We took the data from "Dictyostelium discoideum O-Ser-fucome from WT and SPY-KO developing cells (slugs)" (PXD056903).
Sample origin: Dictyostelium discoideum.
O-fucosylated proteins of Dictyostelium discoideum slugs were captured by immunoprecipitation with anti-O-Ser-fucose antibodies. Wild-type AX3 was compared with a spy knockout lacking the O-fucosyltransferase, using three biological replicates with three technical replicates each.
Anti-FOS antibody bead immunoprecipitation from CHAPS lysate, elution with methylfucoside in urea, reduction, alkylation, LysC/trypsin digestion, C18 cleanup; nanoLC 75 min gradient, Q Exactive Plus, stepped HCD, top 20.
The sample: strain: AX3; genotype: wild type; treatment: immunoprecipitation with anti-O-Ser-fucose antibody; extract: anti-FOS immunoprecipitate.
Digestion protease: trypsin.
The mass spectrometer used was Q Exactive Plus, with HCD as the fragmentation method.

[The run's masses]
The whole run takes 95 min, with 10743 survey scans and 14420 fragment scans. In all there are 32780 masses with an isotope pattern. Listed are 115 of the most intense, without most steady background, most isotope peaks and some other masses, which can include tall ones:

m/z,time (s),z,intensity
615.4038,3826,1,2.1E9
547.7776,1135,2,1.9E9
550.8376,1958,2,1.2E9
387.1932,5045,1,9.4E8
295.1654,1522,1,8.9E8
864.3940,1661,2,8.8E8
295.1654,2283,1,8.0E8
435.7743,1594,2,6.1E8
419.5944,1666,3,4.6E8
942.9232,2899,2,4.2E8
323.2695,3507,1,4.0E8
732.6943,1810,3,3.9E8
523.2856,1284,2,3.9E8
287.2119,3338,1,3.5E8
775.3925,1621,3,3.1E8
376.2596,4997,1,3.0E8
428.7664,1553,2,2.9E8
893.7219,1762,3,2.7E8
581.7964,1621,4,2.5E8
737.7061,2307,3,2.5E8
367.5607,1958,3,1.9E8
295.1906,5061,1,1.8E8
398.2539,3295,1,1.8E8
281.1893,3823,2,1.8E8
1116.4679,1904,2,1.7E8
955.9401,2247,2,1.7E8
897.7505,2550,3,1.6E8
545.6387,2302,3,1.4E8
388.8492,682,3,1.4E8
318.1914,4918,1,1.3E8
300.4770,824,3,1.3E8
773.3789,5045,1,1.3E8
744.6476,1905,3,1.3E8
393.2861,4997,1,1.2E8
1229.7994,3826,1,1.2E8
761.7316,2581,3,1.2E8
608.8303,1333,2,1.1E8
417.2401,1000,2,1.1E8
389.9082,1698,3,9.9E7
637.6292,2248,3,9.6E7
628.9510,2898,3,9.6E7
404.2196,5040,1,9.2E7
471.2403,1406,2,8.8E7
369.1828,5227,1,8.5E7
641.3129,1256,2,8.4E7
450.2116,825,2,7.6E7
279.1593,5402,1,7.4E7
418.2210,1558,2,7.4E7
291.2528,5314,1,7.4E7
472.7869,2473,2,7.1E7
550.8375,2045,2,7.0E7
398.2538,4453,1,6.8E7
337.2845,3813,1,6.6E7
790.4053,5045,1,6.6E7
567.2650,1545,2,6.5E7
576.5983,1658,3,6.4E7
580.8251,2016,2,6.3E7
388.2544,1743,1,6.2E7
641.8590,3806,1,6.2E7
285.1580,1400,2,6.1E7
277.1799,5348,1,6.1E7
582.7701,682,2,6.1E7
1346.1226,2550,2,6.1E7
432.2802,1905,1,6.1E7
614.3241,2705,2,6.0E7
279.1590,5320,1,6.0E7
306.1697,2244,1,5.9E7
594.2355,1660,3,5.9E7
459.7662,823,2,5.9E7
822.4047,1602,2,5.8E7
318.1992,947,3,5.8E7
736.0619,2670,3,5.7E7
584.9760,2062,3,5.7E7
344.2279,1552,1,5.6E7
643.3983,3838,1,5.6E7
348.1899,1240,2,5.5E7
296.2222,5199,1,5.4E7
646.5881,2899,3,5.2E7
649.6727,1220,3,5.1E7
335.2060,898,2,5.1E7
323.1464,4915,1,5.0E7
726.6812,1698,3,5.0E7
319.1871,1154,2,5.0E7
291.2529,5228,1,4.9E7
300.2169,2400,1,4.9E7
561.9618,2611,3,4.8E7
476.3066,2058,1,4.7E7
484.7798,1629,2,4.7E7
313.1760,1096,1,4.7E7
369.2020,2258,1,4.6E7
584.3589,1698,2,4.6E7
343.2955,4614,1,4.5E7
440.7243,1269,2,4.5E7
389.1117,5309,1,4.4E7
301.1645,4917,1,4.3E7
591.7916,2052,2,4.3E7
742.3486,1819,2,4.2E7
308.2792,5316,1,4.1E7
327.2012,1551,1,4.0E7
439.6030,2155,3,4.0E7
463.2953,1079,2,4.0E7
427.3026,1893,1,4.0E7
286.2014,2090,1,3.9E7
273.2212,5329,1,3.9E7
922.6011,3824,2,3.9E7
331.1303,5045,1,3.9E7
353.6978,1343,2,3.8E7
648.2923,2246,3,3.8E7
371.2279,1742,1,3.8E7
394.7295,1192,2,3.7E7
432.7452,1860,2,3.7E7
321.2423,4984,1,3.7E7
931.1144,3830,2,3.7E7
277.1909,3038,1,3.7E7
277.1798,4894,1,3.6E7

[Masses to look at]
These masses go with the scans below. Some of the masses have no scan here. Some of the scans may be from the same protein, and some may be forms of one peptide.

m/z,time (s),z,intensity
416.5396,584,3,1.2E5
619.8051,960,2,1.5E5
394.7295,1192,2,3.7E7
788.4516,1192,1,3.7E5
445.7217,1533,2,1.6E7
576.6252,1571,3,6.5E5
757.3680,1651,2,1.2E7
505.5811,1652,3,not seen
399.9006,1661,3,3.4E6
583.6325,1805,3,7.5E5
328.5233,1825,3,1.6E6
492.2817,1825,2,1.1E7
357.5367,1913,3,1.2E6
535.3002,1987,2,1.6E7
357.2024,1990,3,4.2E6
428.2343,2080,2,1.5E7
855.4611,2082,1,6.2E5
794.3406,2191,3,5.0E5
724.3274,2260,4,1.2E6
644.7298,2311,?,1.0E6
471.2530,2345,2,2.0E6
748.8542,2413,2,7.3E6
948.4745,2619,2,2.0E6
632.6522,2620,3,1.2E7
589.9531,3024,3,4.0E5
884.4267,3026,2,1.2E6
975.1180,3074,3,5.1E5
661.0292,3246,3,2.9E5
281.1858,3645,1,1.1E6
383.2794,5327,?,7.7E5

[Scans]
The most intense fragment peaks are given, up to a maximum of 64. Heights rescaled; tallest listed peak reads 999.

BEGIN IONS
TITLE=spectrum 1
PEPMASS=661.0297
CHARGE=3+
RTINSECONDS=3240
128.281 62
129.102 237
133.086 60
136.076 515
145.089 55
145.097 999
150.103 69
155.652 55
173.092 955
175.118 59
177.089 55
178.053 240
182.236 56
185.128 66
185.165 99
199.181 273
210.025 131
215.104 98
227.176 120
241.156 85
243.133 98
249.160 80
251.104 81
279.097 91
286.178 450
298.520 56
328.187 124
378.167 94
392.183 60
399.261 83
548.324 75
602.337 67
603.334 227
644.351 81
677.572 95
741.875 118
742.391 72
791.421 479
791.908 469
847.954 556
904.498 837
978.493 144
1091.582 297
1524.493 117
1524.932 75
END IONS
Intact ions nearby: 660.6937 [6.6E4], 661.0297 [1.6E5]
Ion assignments:
m/z 129.102: y1-H2O
m/z 136.076: immonium Y
m/z 145.097: a2
m/z 173.092: b2
m/z 185.128: int. AL
m/z 199.181: int. LL-CO
m/z 215.104: int. VD
m/z 227.176: int. LL
m/z 243.133: int. IE
m/z 251.104: int. DY-CO
m/z 279.097: int. DY
m/z 286.178: b3
m/z 328.187: int. LVD
m/z 378.167: int. VDY
m/z 392.183: int. DYI
m/z 399.261: b4
m/z 548.324: y4
m/z 603.334: y15^3
m/z 741.875: y12^2
m/z 791.421: y13^2
m/z 847.954: y14^2
m/z 904.498: y15^2
m/z 978.493: y8
m/z 1091.582: y9
Best hit: TALLVDYIIEAETC[+57.0215]LKK with an M+1 precursor, probability 0.90

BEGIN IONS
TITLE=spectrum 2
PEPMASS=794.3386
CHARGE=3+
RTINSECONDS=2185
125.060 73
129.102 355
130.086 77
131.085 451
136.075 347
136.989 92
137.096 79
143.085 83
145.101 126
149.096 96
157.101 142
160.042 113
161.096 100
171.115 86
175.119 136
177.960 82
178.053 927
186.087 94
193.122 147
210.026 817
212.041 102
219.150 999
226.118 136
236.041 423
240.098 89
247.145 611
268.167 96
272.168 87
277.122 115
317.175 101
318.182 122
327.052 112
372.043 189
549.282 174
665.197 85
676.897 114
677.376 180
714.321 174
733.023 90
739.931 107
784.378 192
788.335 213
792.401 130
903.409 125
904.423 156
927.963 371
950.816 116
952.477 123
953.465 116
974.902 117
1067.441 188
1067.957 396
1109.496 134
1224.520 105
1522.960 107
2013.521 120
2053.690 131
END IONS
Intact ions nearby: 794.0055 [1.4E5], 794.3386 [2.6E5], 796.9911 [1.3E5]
Ion assignments:
m/z 175.119: y1
m/z 219.150: a2
m/z 247.145: b2
m/z 318.182: b3
m/z 549.282: y4
m/z 677.376: y5
m/z 788.335: prec-NH3^3
m/z 792.401: y6
m/z 974.902: y16^2
m/z 1067.441: y18^2
m/z 1109.496: y9
m/z 1224.520: y10
Best hit: VFANSM[+15.9949]FEDVDSDDDKC[+57.0215]ITR with an M+1 precursor, probability 0.90

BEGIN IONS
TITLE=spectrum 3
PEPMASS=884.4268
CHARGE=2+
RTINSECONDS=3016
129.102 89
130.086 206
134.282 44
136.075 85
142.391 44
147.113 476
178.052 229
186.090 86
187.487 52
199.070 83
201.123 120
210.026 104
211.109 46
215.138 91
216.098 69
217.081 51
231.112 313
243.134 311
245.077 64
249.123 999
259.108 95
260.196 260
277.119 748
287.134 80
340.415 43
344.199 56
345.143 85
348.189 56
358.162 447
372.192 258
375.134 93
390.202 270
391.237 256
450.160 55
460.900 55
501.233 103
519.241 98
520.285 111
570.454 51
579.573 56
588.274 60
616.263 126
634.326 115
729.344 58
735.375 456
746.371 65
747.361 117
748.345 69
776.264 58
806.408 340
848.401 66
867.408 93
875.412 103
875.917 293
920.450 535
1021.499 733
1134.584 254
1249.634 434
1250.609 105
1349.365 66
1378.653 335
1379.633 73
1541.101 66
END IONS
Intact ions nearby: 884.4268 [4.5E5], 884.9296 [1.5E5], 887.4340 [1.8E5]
Ion assignments:
m/z 129.102: y1-H2O
m/z 130.086: y1-NH3
m/z 147.113: y1
m/z 215.138: int. LT
m/z 216.098: int. TN
m/z 217.081: int. ED-CO
m/z 243.134: int. LE
m/z 245.077: int. ED
m/z 249.123: a2
m/z 259.108: b2-H2O
m/z 260.196: y2
m/z 277.119: b2
m/z 287.134: int. TNA
m/z 345.143: int. TNE
m/z 358.162: int. LED
m/z 372.192: b3-H2O
m/z 375.134: int. NEM
m/z 390.202: b3
m/z 391.237: y3
m/z 501.233: b4-H2O
m/z 519.241: b4
m/z 520.285: y4
m/z 616.263: b5-H2O
m/z 634.326: y5
m/z 729.344: b6-H2O
m/z 735.375: y6
m/z 746.371: y13^2
m/z 747.361: b6
m/z 806.408: y7
m/z 848.401: b7
m/z 875.412: prec-H2O^2
m/z 875.917: prec-NH3^2
m/z 920.450: y8
m/z 1021.499: y9
m/z 1134.584: y10
m/z 1378.653: y12
Best hit: EFLEDLTNATNEMIK, probability 0.99

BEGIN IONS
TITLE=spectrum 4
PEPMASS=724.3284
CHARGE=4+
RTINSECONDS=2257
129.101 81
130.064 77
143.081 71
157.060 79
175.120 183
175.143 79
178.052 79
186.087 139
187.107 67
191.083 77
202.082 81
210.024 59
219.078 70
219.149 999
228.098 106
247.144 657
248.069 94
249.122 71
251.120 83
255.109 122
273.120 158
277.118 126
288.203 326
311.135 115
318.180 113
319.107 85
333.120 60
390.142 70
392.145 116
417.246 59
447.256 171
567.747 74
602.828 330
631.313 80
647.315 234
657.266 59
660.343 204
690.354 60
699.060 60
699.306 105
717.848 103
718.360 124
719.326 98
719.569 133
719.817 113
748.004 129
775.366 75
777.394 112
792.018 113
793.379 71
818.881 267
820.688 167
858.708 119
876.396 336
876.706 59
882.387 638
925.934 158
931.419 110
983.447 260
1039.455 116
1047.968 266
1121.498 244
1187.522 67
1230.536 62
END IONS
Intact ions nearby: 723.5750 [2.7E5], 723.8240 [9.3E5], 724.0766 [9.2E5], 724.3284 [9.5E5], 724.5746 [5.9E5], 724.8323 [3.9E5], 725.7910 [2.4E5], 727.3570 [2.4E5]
Ion assignments:
m/z 175.120: y1
m/z 186.087: int. AN
m/z 191.083: int. SM-CO
m/z 202.082: int. NS
m/z 219.078: int. SM
m/z 219.149: a2
m/z 247.144: b2
m/z 249.122: int. FE-CO
m/z 255.109: int. ANS-H2O
m/z 273.120: int. ANS
m/z 277.118: int. FE
m/z 288.203: y2
m/z 318.180: b3
m/z 333.120: int. NSM
m/z 392.145: int. FED
m/z 417.246: y3
m/z 602.828: y9^2
m/z 660.343: y10^2
m/z 717.848: y11^2
m/z 719.326: prec-NH3^4
m/z 748.004: y18^3
m/z 775.366: y12^2
m/z 818.881: y13^2
m/z 820.688: y20^3
m/z 858.708: y21^3
m/z 876.396: y14^2
m/z 882.387: y22^3
m/z 925.934: y15^2
m/z 931.419: y23^3
m/z 983.447: y16^2
m/z 1039.455: y17-NH3^2
m/z 1047.968: y17^2
m/z 1121.498: y18^2
m/z 1230.536: y20^2
Best hit: VFANSMFEDVDSDDDKC[+57.0215]ITREELR with an M+3 precursor, probability 0.98

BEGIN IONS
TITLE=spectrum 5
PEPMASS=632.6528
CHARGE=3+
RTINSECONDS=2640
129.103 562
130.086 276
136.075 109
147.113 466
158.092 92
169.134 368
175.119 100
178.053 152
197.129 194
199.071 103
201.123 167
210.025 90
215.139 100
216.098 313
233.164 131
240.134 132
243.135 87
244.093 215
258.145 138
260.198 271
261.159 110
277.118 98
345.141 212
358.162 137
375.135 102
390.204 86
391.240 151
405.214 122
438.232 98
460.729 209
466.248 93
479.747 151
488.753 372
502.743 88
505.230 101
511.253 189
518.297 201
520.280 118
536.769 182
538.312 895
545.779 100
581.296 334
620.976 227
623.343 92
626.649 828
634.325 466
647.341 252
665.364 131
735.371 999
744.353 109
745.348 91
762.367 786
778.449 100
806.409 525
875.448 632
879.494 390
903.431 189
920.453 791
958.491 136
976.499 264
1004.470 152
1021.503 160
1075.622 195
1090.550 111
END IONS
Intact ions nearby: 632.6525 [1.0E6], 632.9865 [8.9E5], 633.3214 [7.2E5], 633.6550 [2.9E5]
Relative to scan 3, this peptide measures about 128.10 Da heavier. Recurring here: that scan's y2, y3, y4, y5, y6, y7, y8 and y9. Moved by the same mass: that scan's b2 to 405.214 (b3 here), b3 to 518.297 (b4 here), b4 to 647.341 (b5 here), b6 to 875.448 (b7 here), b7 to 976.499 (b8 here).
Ion assignments:
m/z 129.103: y1-H2O
m/z 130.086: y1-NH3
m/z 147.113: y1
m/z 197.129: int. LT-H2O
m/z 215.139: int. LT
m/z 216.098: int. TN
m/z 233.164: int. FL-CO
m/z 240.134: b2-H2O
m/z 243.135: int. LE
m/z 244.093: int. NE
m/z 258.145: b2
m/z 260.198: y2
m/z 261.159: int. FL
m/z 277.118: int. EF
m/z 345.141: int. TNE
m/z 358.162: int. LED
m/z 375.135: int. NEM
m/z 390.204: int. EFL
m/z 391.240: y3
m/z 405.214: b3
m/z 438.232: b7^2
m/z 460.729: y8^2
m/z 479.747: b8-H2O^2
m/z 488.753: b8^2
m/z 502.743: y9-NH3^2
m/z 505.230: int. FLED
m/z 511.253: y9^2
m/z 518.297: b4
m/z 520.280: y4
m/z 536.769: b9-H2O^2
m/z 545.779: b9^2
m/z 581.296: b10^2
m/z 626.649: prec-H2O^3
m/z 634.325: y5
m/z 647.341: b5
m/z 735.371: y6
m/z 744.353: b6-H2O
m/z 745.348: b6-NH3
m/z 762.367: b6
m/z 806.409: y7
m/z 875.448: b7
m/z 903.431: y8-NH3
m/z 920.453: y8
m/z 958.491: b8-H2O
m/z 976.499: b8
m/z 1004.470: y9-NH3
m/z 1021.503: y9
m/z 1090.550: b9
Best hit: KEFLEDLTNATNEMIK, probability 0.99

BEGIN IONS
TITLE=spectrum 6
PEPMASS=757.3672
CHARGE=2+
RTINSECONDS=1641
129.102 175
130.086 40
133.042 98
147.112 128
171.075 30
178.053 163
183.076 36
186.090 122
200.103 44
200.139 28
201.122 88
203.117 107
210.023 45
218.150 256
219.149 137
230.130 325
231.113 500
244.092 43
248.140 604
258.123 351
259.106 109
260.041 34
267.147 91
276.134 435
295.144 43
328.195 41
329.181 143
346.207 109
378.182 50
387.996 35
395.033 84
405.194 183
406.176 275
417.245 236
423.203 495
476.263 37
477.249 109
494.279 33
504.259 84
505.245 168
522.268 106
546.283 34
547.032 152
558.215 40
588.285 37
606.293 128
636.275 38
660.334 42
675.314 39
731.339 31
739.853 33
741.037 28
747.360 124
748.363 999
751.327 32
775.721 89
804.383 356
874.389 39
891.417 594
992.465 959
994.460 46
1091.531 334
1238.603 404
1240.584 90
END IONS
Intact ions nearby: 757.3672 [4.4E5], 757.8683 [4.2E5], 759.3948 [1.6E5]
Ion assignments:
m/z 129.102: y1-H2O
m/z 130.086: y1-NH3
m/z 147.112: y1
m/z 200.103: int. AQ
m/z 200.139: y2-H2O
m/z 201.122: y2-NH3
m/z 218.150: y2
m/z 244.092: int. NE
m/z 248.140: a2
m/z 258.123: b2-H2O
m/z 259.106: b2-NH3
m/z 267.147: int. FF-CO
m/z 276.134: b2
m/z 295.144: int. FF
m/z 328.195: y3-H2O
m/z 329.181: y3-NH3
m/z 346.207: y3
m/z 405.194: b3-H2O
m/z 406.176: b3-NH3
m/z 417.245: y4
m/z 423.203: b3
m/z 494.279: a4
m/z 504.259: b4-H2O
m/z 505.245: b4-NH3
m/z 522.268: b4
m/z 546.283: y5
m/z 606.293: b5-NH3
m/z 660.334: y6
m/z 747.360: y7
m/z 748.363: prec-H2O^2
m/z 804.383: y8
m/z 874.389: y9-NH3
m/z 891.417: y9
m/z 992.465: y10
m/z 1091.531: y11
m/z 1238.603: y12
Best hit: QFFVTSGSNEAQAK, probability 0.99

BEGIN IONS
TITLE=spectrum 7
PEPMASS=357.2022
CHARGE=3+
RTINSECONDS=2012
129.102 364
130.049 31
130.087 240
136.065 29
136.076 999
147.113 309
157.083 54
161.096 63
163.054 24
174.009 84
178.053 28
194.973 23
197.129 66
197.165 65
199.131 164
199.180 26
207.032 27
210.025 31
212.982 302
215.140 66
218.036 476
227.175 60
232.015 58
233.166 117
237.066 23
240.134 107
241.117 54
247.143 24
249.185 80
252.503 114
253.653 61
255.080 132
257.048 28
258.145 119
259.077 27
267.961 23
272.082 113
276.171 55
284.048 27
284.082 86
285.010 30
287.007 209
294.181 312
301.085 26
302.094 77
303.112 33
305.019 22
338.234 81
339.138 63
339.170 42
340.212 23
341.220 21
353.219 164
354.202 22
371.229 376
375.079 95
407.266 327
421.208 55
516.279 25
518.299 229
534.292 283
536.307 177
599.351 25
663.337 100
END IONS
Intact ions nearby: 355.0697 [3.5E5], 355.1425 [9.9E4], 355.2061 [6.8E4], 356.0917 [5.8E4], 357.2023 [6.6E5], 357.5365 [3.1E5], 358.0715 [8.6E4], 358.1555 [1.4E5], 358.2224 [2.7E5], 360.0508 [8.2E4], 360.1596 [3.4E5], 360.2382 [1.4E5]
Ion assignments:
m/z 129.102: y1-H2O
m/z 130.087: y1-NH3
m/z 136.076: immonium Y
m/z 147.113: y1
m/z 240.134: b2-H2O
m/z 241.117: b2-NH3
m/z 258.145: b2
m/z 276.171: y2-H2O
m/z 294.181: y2
m/z 353.219: b3-H2O
m/z 354.202: b3-NH3
m/z 371.229: b3
m/z 407.266: y3
m/z 516.279: b4-H2O
m/z 518.299: y4-H2O
m/z 534.292: b4
m/z 536.307: y4
m/z 663.337: b5
Best hit: KELYELFK, probability 0.99

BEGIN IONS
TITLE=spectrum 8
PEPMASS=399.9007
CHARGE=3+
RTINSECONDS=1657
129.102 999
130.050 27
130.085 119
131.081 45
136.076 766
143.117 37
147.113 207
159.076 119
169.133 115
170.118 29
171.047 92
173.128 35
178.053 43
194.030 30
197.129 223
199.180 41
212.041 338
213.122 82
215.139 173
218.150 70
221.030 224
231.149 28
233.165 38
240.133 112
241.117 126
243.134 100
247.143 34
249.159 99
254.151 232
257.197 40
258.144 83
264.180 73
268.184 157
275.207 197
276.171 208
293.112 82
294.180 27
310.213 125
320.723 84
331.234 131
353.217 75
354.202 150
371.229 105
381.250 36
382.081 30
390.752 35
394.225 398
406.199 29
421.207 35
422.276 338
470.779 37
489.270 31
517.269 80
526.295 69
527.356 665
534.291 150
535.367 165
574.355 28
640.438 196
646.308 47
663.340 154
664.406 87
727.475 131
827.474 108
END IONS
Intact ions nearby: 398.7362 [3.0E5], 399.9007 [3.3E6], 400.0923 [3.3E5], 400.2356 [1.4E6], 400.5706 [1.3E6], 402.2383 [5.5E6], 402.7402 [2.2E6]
Relative to scan 7, this peptide measures about 128.10 Da heavier. Shared peaks include scan 7's b2, b3, b4, b5 and y1. Shifted by that mass: that scan's y2 to 422.276 (y3 here), y3 to 535.367 (y4 here), y4 to 664.406 (y5 here).
Ion assignments:
m/z 129.102: y1-H2O
m/z 130.085: y1-NH3
m/z 136.076: immonium Y
m/z 147.113: y1
m/z 215.139: int. EL-CO
m/z 240.133: b2-H2O
m/z 241.117: b2-NH3
m/z 243.134: int. EL
m/z 257.197: y2-H2O
m/z 258.144: b2
m/z 268.184: y4^2
m/z 275.207: y2
m/z 276.171: int. FK
m/z 293.112: int. YE
m/z 353.217: b3-H2O
m/z 354.202: b3-NH3
m/z 371.229: b3
m/z 394.225: prec-NH3^3
m/z 406.199: int. ELY
m/z 422.276: y3
m/z 470.779: y7^2
m/z 517.269: b4-NH3
m/z 526.295: b8^2
m/z 534.291: b4
m/z 535.367: y4
m/z 646.308: b5-NH3
m/z 663.340: b5
m/z 664.406: y5
m/z 827.474: y6
Best hit: KELYELFKK, probability 0.99

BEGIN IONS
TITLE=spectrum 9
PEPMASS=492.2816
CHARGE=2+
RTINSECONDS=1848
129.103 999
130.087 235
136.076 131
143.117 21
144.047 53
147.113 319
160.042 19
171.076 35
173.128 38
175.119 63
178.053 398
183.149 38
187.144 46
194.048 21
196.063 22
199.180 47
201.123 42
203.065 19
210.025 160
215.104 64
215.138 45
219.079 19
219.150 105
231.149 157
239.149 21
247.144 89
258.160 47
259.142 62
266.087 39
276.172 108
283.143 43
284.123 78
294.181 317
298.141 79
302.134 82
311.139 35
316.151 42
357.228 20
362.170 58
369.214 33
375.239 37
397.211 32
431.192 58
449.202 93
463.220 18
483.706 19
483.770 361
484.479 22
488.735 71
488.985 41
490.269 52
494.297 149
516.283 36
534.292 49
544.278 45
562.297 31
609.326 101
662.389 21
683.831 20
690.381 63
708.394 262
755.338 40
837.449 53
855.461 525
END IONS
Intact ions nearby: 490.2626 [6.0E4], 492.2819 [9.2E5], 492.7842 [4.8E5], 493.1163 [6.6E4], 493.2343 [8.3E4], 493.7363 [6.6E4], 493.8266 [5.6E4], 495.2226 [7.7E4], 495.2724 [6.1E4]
Ion assignments:
m/z 129.103: y1-H2O
m/z 130.087: y1-NH3
m/z 147.113: y1
m/z 173.128: int. SI-CO
m/z 201.123: int. SI
m/z 203.065: int. DS
m/z 215.104: int. VD
m/z 219.150: int. FV-CO
m/z 247.144: int. FV
m/z 258.160: b2-H2O
m/z 259.142: b2-NH3
m/z 276.172: b2
m/z 284.123: int. VDS-H2O
m/z 294.181: y2
m/z 298.141: int. DSI-H2O
m/z 302.134: int. VDS
m/z 316.151: int. DSI
m/z 357.228: b3-H2O
m/z 362.170: int. FVD
m/z 375.239: b3
m/z 449.202: int. FVDS
m/z 463.220: int. DSIF
m/z 483.770: prec-NH3^2
m/z 490.269: b4
m/z 494.297: y4
m/z 609.326: y5
m/z 662.389: a6
m/z 690.381: b6
m/z 708.394: y6
m/z 837.449: b7
m/z 855.461: y7
Best hit: KFVDSIFK, probability 0.99

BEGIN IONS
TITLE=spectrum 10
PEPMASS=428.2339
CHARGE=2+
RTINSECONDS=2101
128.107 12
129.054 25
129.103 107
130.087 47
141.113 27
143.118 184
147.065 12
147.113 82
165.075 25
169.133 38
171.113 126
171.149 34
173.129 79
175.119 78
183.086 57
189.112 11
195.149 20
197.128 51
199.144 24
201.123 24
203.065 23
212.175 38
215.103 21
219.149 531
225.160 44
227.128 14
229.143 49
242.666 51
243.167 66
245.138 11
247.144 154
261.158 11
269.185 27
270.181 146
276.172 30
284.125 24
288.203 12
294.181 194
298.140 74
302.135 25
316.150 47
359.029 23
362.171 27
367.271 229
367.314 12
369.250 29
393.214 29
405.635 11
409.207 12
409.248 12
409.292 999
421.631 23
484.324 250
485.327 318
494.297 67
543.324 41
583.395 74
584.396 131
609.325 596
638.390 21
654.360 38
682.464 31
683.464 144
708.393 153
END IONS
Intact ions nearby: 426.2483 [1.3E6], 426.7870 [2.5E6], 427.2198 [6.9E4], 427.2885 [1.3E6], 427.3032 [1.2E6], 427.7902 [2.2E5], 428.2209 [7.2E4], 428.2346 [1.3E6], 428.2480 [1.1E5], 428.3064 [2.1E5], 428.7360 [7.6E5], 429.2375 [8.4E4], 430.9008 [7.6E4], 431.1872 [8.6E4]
Relative to scan 9, this peptide measures about 128.10 Da lighter. Shared peaks include that scan's y1, y2, y4, y5 and y6. Moved by the same mass: scan 9's b3 to 247.144 (b2 here), b4 to 362.171 (b3 here).
Ion assignments:
m/z 129.103: y1-H2O
m/z 130.087: y1-NH3
m/z 147.113: y1
m/z 219.149: a2
m/z 247.144: b2
m/z 276.172: y2-H2O
m/z 284.125: int. VDS-H2O
m/z 294.181: y2
m/z 298.140: int. DSI-H2O
m/z 302.135: int. VDS
m/z 316.150: int. DSI
m/z 362.171: b3
m/z 494.297: y4
m/z 609.325: y5
m/z 708.393: y6
Best hit: FVDSIFK, probability 0.98

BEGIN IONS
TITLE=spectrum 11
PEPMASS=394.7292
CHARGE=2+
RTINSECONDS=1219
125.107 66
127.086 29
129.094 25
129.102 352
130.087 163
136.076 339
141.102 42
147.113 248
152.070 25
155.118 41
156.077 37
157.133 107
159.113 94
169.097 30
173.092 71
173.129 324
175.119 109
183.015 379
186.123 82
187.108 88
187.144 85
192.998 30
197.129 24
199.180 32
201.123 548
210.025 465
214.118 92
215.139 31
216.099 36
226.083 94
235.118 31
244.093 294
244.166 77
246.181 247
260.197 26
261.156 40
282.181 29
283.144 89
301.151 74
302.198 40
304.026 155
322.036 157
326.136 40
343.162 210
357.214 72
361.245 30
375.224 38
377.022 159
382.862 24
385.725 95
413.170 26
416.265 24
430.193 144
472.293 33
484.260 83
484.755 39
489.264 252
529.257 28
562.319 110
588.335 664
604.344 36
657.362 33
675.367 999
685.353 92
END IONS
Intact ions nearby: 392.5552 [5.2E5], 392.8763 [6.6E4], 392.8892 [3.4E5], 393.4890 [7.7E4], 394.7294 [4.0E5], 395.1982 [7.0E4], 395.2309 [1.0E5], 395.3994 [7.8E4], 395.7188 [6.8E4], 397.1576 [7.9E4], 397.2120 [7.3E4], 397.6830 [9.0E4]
Ion assignments:
m/z 129.102: y1-H2O
m/z 130.087: y1-NH3
m/z 147.113: y1
m/z 159.113: int. SV-CO
m/z 169.097: int. SV-H2O
m/z 173.129: a2
m/z 186.123: int. VN-CO
m/z 187.108: int. SV
m/z 201.123: b2
m/z 214.118: int. VN
m/z 216.099: int. NE-CO
m/z 226.083: int. NE-H2O
m/z 244.093: int. NE
m/z 246.181: y2
m/z 282.181: b3-H2O
m/z 301.151: int. SVN
m/z 343.162: int. VNE
m/z 357.214: y3-H2O
m/z 375.224: y3
m/z 385.725: prec-H2O^2
m/z 430.193: int. SVNE
m/z 489.264: y4
m/z 588.335: y5
m/z 657.362: y6-H2O
m/z 675.367: y6
Best hit: LSVNEVK, probability 0.99

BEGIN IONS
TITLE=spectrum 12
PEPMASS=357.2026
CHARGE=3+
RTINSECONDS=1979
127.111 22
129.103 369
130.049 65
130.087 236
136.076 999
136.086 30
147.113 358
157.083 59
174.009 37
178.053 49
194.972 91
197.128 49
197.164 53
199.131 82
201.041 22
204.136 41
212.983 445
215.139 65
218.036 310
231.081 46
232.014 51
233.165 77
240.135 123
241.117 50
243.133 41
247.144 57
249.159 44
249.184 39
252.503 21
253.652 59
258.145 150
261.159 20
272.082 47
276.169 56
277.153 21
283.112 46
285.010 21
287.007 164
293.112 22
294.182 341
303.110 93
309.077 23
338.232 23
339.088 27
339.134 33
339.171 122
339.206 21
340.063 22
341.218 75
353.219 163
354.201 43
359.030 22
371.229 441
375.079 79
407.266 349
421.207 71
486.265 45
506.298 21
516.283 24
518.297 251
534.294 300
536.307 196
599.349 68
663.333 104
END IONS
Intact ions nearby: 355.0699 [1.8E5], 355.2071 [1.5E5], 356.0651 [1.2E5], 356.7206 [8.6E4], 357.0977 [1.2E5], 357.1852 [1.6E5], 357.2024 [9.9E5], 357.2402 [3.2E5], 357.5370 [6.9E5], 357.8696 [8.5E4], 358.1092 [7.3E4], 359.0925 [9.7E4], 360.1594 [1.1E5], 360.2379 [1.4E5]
Same precursor as scan 7. Recurring here: scan 7's b2, b3, b4, b5, y1, y2, y3 and y4.
Ion assignments:
m/z 129.103: y1-H2O
m/z 130.087: y1-NH3
m/z 136.076: immonium Y
m/z 147.113: y1
m/z 204.136: y3^2
m/z 215.139: int. EL-CO
m/z 233.165: int. LF-CO
m/z 240.135: b2-H2O
m/z 241.117: b2-NH3
m/z 243.133: int. EL
m/z 258.145: b2
m/z 261.159: int. LF
m/z 276.169: y2-H2O
m/z 277.153: y2-NH3
m/z 293.112: int. YE
m/z 294.182: y2
m/z 353.219: b3-H2O
m/z 354.201: b3-NH3
m/z 371.229: b3
m/z 407.266: y3
m/z 506.298: a4
m/z 516.283: b4-H2O
m/z 518.297: y4-H2O
m/z 534.294: b4
m/z 536.307: y4
m/z 663.333: b5
Best hit: KELYELFK, probability 0.99

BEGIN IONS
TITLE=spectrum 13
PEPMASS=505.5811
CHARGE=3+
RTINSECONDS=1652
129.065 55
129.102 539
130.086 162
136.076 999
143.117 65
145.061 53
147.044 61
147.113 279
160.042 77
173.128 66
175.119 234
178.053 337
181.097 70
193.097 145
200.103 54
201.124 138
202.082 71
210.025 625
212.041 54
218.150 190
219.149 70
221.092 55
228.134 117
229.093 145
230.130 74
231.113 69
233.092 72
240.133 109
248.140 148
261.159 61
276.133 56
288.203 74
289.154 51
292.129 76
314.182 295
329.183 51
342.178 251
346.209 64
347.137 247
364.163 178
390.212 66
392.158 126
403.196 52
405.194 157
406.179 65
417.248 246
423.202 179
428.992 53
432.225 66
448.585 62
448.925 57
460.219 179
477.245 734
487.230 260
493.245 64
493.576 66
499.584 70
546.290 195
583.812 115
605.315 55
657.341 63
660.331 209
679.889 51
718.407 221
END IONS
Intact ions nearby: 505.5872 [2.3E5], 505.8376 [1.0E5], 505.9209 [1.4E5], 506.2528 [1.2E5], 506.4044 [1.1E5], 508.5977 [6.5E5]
Ion assignments:
m/z 129.102: y1-H2O
m/z 130.086: y1-NH3
m/z 147.113: y1
m/z 201.124: y2-NH3
m/z 218.150: y2
m/z 248.140: a2
m/z 276.133: b2
m/z 329.183: y3-NH3
m/z 346.209: y3
m/z 405.194: b3-H2O
m/z 406.179: b3-NH3
m/z 417.248: y4
m/z 423.202: b3
m/z 546.290: y5
m/z 605.315: b5-H2O
m/z 660.331: y6
Best hit: QFFVTSGSNEAQAK with an M+1 precursor, probability 0.99

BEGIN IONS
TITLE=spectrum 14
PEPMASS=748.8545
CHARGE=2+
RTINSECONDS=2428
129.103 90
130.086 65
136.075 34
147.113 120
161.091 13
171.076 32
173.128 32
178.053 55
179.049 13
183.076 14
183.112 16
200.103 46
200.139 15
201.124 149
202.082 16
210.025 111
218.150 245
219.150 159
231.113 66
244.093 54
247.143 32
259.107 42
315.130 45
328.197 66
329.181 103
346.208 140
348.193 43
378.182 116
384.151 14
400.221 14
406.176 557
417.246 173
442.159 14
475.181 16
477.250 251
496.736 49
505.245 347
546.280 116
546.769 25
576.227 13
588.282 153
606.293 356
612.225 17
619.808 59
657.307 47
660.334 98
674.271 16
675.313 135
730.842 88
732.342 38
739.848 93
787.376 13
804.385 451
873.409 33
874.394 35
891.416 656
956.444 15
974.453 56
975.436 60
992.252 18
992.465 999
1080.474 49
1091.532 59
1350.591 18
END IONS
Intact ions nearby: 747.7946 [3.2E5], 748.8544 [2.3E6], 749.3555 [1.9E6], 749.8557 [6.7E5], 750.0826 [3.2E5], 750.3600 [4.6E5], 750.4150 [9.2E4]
Relative to scan 6, the neutral mass is about 17.03 Da lighter. The peaks in common include that scan's y2, y3, y4, y6, y8, y9, y10 and y11. Shifted by that mass: that scan's b2 to 259.107, b3 to 406.176, b4 to 505.245.
Ion assignments:
m/z 129.103: y1-H2O
m/z 130.086: y1-NH3
m/z 147.113: y1
m/z 200.103: int. AQ
m/z 200.139: y2-H2O
m/z 201.124: y2-NH3
m/z 202.082: int. SN
m/z 218.150: y2
m/z 219.150: int. FV-CO
m/z 231.113: a2
m/z 244.093: int. NE
m/z 247.143: int. FV
m/z 259.107: b2
m/z 315.130: int. NEA
m/z 328.197: y3-H2O
m/z 329.181: y3-NH3
m/z 346.208: y3
m/z 348.193: int. FVT
m/z 378.182: a3
m/z 400.221: y4-NH3
m/z 406.176: b3
m/z 417.246: y4
m/z 477.250: a4
m/z 496.736: y10^2
m/z 505.245: b4
m/z 588.282: b5-H2O
m/z 606.293: b5
m/z 619.808: y12^2
m/z 660.334: y6
m/z 675.313: b6-H2O
m/z 732.342: b7-H2O
m/z 739.848: prec-H2O^2
m/z 804.385: y8
m/z 873.409: y9-H2O
m/z 874.394: y9-NH3
m/z 891.416: y9
m/z 974.453: y10-H2O
m/z 975.436: y10-NH3
m/z 992.465: y10
m/z 1091.532: y11
m/z 1350.591: b13
Best hit: [-17.0265]-QFFVTSGSNEAQAK, probability 0.99

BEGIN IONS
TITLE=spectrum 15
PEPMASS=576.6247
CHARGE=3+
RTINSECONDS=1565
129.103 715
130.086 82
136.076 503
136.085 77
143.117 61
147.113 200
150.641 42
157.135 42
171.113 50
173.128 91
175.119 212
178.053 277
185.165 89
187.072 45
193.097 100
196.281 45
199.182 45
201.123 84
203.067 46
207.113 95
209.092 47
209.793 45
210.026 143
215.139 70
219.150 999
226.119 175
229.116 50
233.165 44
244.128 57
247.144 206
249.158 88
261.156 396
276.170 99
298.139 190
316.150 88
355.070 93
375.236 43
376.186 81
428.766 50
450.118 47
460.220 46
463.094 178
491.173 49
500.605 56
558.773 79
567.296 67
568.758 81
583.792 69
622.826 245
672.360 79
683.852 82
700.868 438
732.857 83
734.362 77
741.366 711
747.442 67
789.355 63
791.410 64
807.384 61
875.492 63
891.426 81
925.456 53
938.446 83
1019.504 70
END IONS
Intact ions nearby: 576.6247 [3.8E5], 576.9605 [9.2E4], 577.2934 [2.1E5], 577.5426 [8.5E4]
Ion assignments:
m/z 129.103: y1-H2O
m/z 130.086: y1-NH3
m/z 147.113: y1
m/z 219.150: a2
m/z 244.128: y2-NH3
m/z 247.144: b2
m/z 261.156: y2
m/z 298.139: int. DSI-H2O
m/z 316.150: int. DSI
m/z 376.186: y3
m/z 583.792: y10^2
m/z 683.852: y12^2
m/z 732.857: y13-NH3^2
m/z 734.362: b13^2
m/z 741.366: y13^2
m/z 891.426: y8
m/z 1019.504: y9
Best hit: FVDSIFKADSNKDNK, probability 0.99

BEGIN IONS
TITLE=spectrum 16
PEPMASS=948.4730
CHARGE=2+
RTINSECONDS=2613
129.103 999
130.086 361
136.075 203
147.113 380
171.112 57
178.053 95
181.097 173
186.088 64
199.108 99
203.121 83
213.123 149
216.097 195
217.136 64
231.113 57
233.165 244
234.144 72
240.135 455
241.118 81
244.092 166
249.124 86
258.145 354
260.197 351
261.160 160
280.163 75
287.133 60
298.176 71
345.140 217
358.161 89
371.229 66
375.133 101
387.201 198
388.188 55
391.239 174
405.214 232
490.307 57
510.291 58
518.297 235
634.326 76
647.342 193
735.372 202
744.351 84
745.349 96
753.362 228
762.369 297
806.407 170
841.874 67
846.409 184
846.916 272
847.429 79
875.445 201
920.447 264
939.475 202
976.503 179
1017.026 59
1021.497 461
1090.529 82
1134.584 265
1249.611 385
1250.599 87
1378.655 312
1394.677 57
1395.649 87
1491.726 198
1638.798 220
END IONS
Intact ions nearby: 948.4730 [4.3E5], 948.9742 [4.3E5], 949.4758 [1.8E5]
The same neutral mass as scan 5, at another charge and at about the same time. The peaks in common include that scan's y1, y2, y3, y5, y6, y7, y8 and y9.
Ion assignments:
m/z 129.103: y1-H2O
m/z 130.086: y1-NH3
m/z 147.113: y1
m/z 186.088: int. NA
m/z 216.097: int. TN
m/z 233.165: int. FL-CO
m/z 240.135: b2-H2O
m/z 241.118: b2-NH3
m/z 244.092: int. NE
m/z 258.145: b2
m/z 260.197: y2
m/z 261.160: int. FL
m/z 287.133: int. TNA
m/z 345.140: int. TNE
m/z 358.161: int. LED
m/z 375.133: int. NEM
m/z 387.201: b3-H2O
m/z 388.188: b3-NH3
m/z 391.239: y3
m/z 405.214: b3
m/z 490.307: a4
m/z 518.297: b4
m/z 634.326: y5
m/z 647.342: b5
m/z 735.372: y6
m/z 744.351: b6-H2O
m/z 745.349: b6-NH3
m/z 753.362: b13^2
m/z 762.369: b6
m/z 806.407: y7
m/z 875.445: b7
m/z 920.447: y8
m/z 939.475: prec-H2O^2
m/z 976.503: b8
m/z 1021.497: y9
m/z 1090.529: b9
m/z 1134.584: y10
m/z 1249.611: y11
m/z 1378.655: y12
m/z 1491.726: y13
m/z 1638.798: y14
Best hit: KEFLEDLTNATNEMIK, probability 0.98

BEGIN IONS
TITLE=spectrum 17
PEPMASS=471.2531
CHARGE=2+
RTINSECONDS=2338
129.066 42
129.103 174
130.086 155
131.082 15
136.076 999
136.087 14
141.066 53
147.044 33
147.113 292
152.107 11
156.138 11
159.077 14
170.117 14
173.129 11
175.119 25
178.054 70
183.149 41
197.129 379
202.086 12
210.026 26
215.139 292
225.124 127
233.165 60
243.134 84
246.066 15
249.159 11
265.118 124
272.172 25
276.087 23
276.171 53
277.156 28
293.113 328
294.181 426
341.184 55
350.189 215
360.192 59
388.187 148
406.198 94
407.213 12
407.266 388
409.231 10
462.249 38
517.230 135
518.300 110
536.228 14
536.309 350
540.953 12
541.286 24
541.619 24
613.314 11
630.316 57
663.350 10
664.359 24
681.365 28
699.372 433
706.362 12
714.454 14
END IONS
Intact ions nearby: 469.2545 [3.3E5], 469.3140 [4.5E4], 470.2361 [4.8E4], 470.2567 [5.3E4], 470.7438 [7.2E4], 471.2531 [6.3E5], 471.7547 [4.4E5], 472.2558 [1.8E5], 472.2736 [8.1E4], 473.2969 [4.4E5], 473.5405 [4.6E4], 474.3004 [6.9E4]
Against scan 7, this peptide measures about 128.09 Da lighter. Recurring here: that scan's y1, y2, y3 and y4. Shifted by that mass: that scan's b3 to 243.134 (b2 here), b4 to 406.198 (b3 here).
Ion assignments:
m/z 129.103: y1-H2O
m/z 130.086: y1-NH3
m/z 136.076: immonium Y
m/z 147.113: y1
m/z 215.139: a2
m/z 225.124: b2-H2O
m/z 243.134: b2
m/z 265.118: int. YE-CO
m/z 276.171: y2-H2O
m/z 277.156: y2-NH3
m/z 293.113: int. YE
m/z 294.181: y2
m/z 341.184: y5-H2O^2
m/z 350.189: y5^2
m/z 388.187: b3-H2O
m/z 406.198: b3
m/z 407.266: y3
m/z 462.249: prec-H2O^2
m/z 517.230: b4-H2O
m/z 518.300: y4-H2O
m/z 536.309: y4
m/z 630.316: b5-H2O
m/z 681.365: y5-H2O
m/z 699.372: y5
Best hit: ELYELFK, probability 0.99

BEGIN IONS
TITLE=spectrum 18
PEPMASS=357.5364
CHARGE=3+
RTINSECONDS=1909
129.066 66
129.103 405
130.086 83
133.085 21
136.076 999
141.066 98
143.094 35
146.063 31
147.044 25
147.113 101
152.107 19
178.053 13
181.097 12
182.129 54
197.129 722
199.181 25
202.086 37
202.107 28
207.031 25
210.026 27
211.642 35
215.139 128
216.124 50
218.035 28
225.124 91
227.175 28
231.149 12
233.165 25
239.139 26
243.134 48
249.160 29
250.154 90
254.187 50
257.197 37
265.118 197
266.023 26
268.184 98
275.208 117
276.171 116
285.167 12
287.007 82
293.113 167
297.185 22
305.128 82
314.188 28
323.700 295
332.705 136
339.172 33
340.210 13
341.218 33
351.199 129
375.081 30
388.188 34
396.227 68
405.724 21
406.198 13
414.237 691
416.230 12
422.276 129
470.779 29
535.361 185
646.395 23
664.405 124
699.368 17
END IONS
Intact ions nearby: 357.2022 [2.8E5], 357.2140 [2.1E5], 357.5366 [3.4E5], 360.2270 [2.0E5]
Ion assignments:
m/z 129.103: y1-H2O
m/z 130.086: y1-NH3
m/z 136.076: immonium Y
m/z 147.113: y1
m/z 211.642: y3^2
m/z 215.139: a2
m/z 225.124: b2-H2O
m/z 243.134: b2
m/z 257.197: y2-H2O
m/z 265.118: int. YE-CO
m/z 268.184: y4^2
m/z 275.208: y2
m/z 276.171: int. FK
m/z 293.113: int. YE
m/z 314.188: y7^3
m/z 323.700: y5-H2O^2
m/z 332.705: y5^2
m/z 351.199: prec-H2O^3
m/z 388.188: b3-H2O
m/z 405.724: y6-NH3^2
m/z 406.198: b3
m/z 414.237: y6^2
m/z 422.276: y3
m/z 470.779: y7^2
m/z 535.361: y4
m/z 646.395: y5-H2O
m/z 664.405: y5
Best hit: ELYELFKK with an M+1 precursor, probability 0.99

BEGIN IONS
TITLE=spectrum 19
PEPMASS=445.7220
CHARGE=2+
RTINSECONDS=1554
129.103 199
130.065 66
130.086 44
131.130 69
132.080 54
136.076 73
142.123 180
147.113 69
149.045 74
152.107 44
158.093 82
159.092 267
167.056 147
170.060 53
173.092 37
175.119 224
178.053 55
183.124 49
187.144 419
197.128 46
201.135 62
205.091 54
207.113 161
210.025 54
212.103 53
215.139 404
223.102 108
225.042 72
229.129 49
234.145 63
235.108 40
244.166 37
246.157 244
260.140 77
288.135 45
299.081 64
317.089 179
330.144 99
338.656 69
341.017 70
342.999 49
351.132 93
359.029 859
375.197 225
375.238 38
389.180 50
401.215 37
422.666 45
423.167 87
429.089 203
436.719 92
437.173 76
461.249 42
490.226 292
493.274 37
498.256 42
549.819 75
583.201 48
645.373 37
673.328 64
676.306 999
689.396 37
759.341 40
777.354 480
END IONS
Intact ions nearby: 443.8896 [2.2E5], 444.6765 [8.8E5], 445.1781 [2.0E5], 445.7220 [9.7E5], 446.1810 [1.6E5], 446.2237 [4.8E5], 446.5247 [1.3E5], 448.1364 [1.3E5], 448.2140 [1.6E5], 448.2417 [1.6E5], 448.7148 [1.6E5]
Ion assignments:
m/z 158.093: y1-NH3
m/z 159.092: immonium W
m/z 175.119: y1
m/z 187.144: a2
m/z 197.128: b2-H2O
m/z 215.139: b2
m/z 229.129: y2-NH3
m/z 246.157: y2
m/z 260.140: int. TW-CO
m/z 288.135: int. TW
m/z 330.144: y5-NH3^2
m/z 338.656: y5^2
m/z 375.197: y3
m/z 389.180: y6^2
m/z 401.215: b3
m/z 436.719: prec-H2O^2
m/z 490.226: y4
m/z 676.306: y5
m/z 759.341: y6-H2O
m/z 777.354: y6
Best hit: ITWDEAR, probability 0.99

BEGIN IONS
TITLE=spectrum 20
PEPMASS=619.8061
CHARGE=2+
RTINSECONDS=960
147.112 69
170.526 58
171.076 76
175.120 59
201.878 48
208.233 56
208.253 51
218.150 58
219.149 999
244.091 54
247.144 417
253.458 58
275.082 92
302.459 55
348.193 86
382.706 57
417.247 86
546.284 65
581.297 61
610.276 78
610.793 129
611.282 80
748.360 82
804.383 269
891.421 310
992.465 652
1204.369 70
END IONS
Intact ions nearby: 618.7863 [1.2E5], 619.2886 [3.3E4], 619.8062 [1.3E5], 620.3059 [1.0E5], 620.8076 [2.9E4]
Compared with scan 6, this peptide measures about 275.12 Da lighter. Recurring here: scan 6's y1, y2, y4, y5, y8, y9 and y10. Shifted by that mass: scan 6's b4 to 247.144 (b2 here).
Ion assignments:
m/z 147.112: y1
m/z 218.150: y2
m/z 219.149: a2
m/z 244.091: int. NE
m/z 247.144: b2
m/z 348.193: b3
m/z 417.247: y4
m/z 546.284: y5
m/z 610.793: prec-H2O^2
m/z 611.282: prec-NH3^2
m/z 804.383: y8
m/z 891.421: y9
m/z 992.465: y10
Best hit: FVTSGSNEAQAK, probability 0.99

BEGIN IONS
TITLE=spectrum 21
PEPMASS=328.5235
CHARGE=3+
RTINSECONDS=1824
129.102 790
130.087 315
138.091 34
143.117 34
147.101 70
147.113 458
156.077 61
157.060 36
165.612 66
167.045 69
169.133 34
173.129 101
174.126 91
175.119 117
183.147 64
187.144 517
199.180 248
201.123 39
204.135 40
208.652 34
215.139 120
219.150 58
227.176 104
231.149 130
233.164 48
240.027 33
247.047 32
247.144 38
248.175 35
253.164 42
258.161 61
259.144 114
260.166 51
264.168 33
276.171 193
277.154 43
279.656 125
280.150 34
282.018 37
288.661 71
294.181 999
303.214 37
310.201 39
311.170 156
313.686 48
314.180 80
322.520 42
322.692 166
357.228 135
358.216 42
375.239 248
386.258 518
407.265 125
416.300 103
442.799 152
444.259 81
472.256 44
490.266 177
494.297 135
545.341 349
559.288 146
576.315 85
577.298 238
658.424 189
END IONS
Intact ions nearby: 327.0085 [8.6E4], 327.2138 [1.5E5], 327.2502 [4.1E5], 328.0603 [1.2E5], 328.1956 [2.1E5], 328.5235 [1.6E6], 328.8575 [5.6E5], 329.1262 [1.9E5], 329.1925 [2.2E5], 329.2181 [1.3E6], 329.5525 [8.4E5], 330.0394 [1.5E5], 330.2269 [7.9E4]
Same neutral mass as scan 9, in a different charge state and at about the same time. Shared peaks include scan 9's b2, b3, b4, y1, y2 and y4.
Ion assignments:
m/z 129.102: y1-H2O
m/z 130.087: y1-NH3
m/z 147.113: y1
m/z 173.129: int. SI-CO
m/z 201.123: int. SI
m/z 204.135: y3^2
m/z 219.150: int. FV-CO
m/z 247.144: int. FV
m/z 248.175: a2
m/z 258.161: b2-H2O
m/z 259.144: b2-NH3
m/z 276.171: b2
m/z 277.154: y2-NH3
m/z 280.150: b5-H2O^2
m/z 294.181: y2
m/z 322.520: prec-H2O^3
m/z 357.228: b3-H2O
m/z 358.216: b3-NH3
m/z 375.239: b3
m/z 407.265: y3
m/z 472.256: b4-H2O
m/z 490.266: b4
m/z 494.297: y4
m/z 559.288: b5-H2O
m/z 577.298: b5
Best hit: KFVDSIFK, probability 0.99

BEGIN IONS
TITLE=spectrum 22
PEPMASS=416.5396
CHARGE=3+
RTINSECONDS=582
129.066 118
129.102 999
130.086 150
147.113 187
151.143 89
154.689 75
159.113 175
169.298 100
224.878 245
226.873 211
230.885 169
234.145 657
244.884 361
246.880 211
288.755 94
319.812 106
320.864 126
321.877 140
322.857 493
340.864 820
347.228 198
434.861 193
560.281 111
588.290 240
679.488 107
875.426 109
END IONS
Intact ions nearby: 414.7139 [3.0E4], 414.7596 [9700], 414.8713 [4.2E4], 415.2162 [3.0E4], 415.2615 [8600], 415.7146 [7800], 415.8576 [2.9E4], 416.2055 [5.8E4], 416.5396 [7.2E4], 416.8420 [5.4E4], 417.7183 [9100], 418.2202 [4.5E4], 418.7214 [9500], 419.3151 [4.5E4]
Ion assignments:
m/z 129.066: b2
m/z 129.102: y1-H2O
m/z 130.086: y1-NH3
m/z 147.113: y1
m/z 234.145: y2
m/z 347.228: y3
m/z 588.290: y11^2
m/z 875.426: y8
Best hit: AGDKNGDNQLSK with an M+1 precursor, probability 0.99

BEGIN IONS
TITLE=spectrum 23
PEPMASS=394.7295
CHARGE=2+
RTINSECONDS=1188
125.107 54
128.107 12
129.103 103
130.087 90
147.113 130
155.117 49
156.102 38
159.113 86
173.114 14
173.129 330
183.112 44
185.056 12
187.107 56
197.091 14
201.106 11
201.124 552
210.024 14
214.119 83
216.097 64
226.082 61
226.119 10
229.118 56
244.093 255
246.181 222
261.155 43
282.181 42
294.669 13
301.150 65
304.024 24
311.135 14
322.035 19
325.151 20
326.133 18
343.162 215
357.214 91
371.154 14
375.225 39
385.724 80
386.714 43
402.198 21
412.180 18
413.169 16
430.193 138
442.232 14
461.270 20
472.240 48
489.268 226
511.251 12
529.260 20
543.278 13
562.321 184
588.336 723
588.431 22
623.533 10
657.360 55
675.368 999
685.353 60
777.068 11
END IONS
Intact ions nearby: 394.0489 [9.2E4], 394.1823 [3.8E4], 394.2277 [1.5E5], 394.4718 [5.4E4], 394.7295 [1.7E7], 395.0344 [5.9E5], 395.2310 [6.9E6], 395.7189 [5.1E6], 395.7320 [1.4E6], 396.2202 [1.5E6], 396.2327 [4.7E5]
The same precursor as scan 11. Shared peaks include that scan's b2, y1, y2, y3, y4, y5 and y6.
Ion assignments:
m/z 129.103: y1-H2O
m/z 130.087: y1-NH3
m/z 147.113: y1
m/z 159.113: int. SV-CO
m/z 173.129: a2
m/z 183.112: b2-H2O
m/z 187.107: int. SV
m/z 201.124: b2
m/z 214.119: int. VN
m/z 216.097: int. NE-CO
m/z 226.082: int. NE-H2O
m/z 229.118: int. EV
m/z 244.093: int. NE
m/z 246.181: y2
m/z 282.181: b3-H2O
m/z 294.669: y5^2
m/z 301.150: int. SVN
m/z 325.151: int. VNE-H2O
m/z 343.162: int. VNE
m/z 357.214: y3-H2O
m/z 375.225: y3
m/z 385.724: prec-H2O^2
m/z 430.193: int. SVNE
m/z 442.232: int. VNEV
m/z 472.240: y4-NH3
m/z 489.268: y4
m/z 543.278: b5
m/z 588.336: y5
m/z 657.360: y6-H2O
m/z 675.368: y6
Best hit: LSVNEVK, probability 0.99

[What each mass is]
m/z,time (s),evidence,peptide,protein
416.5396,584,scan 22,AGDKNGDNQLSK with an M+1 precursor,cbpD1
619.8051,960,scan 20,FVTSGSNEAQAK,cbpD1
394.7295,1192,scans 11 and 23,LSVNEVK,cbpD1 (or a close relative)
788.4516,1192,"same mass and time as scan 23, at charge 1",LSVNEVK,cbpD1 (or a close relative)
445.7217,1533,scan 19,ITWDEAR,cbpD1 (or a close relative)
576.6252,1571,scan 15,FVDSIFKADSNKDNK,cbpD1
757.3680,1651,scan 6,QFFVTSGSNEAQAK,cbpD1
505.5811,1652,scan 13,QFFVTSGSNEAQAK with an M+1 precursor,cbpD1
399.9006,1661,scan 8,KELYELFKK,cbpD1
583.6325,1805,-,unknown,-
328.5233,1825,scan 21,KFVDSIFK,cbpD1
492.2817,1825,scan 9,KFVDSIFK,cbpD1
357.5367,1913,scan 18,ELYELFKK with an M+1 precursor,cbpD1
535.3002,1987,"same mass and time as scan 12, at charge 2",KELYELFK,cbpD1
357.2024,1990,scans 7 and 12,KELYELFK,cbpD1
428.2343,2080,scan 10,FVDSIFK,cbpD1
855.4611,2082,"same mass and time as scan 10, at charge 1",FVDSIFK,cbpD1
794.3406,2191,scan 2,VFANSM[+15.9949]FEDVDSDDDKC[+57.0215]ITR with an M+1 precursor,cbpD1
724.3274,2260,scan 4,VFANSMFEDVDSDDDKC[+57.0215]ITREELR with an M+3 precursor,cbpD1
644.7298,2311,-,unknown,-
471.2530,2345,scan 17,ELYELFK,cbpD1
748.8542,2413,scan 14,[-17.0265]-QFFVTSGSNEAQAK,cbpD1
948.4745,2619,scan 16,KEFLEDLTNATNEMIK,cbpD1
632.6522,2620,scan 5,KEFLEDLTNATNEMIK,cbpD1
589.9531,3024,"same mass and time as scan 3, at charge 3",EFLEDLTNATNEMIK,cbpD1
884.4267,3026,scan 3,EFLEDLTNATNEMIK,cbpD1
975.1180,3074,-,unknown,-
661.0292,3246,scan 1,TALLVDYIIEAETC[+57.0215]LKK with an M+1 precursor,cbpD1
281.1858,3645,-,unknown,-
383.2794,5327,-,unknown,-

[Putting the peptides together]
- Scans 1, 2, 3, 4, 5, 6, 7, 8, 9, 10, 11, 12, 13, 14, 15, 16, 17, 18, 19, 20, 21, 22 and 23: 17 peptides of Calcium-binding protein 4a (cbpD1, Q54RF4). These scans cover residues 5-41 and 66-149 of its 162 residues. 2 of the peptides could also come from a close relative.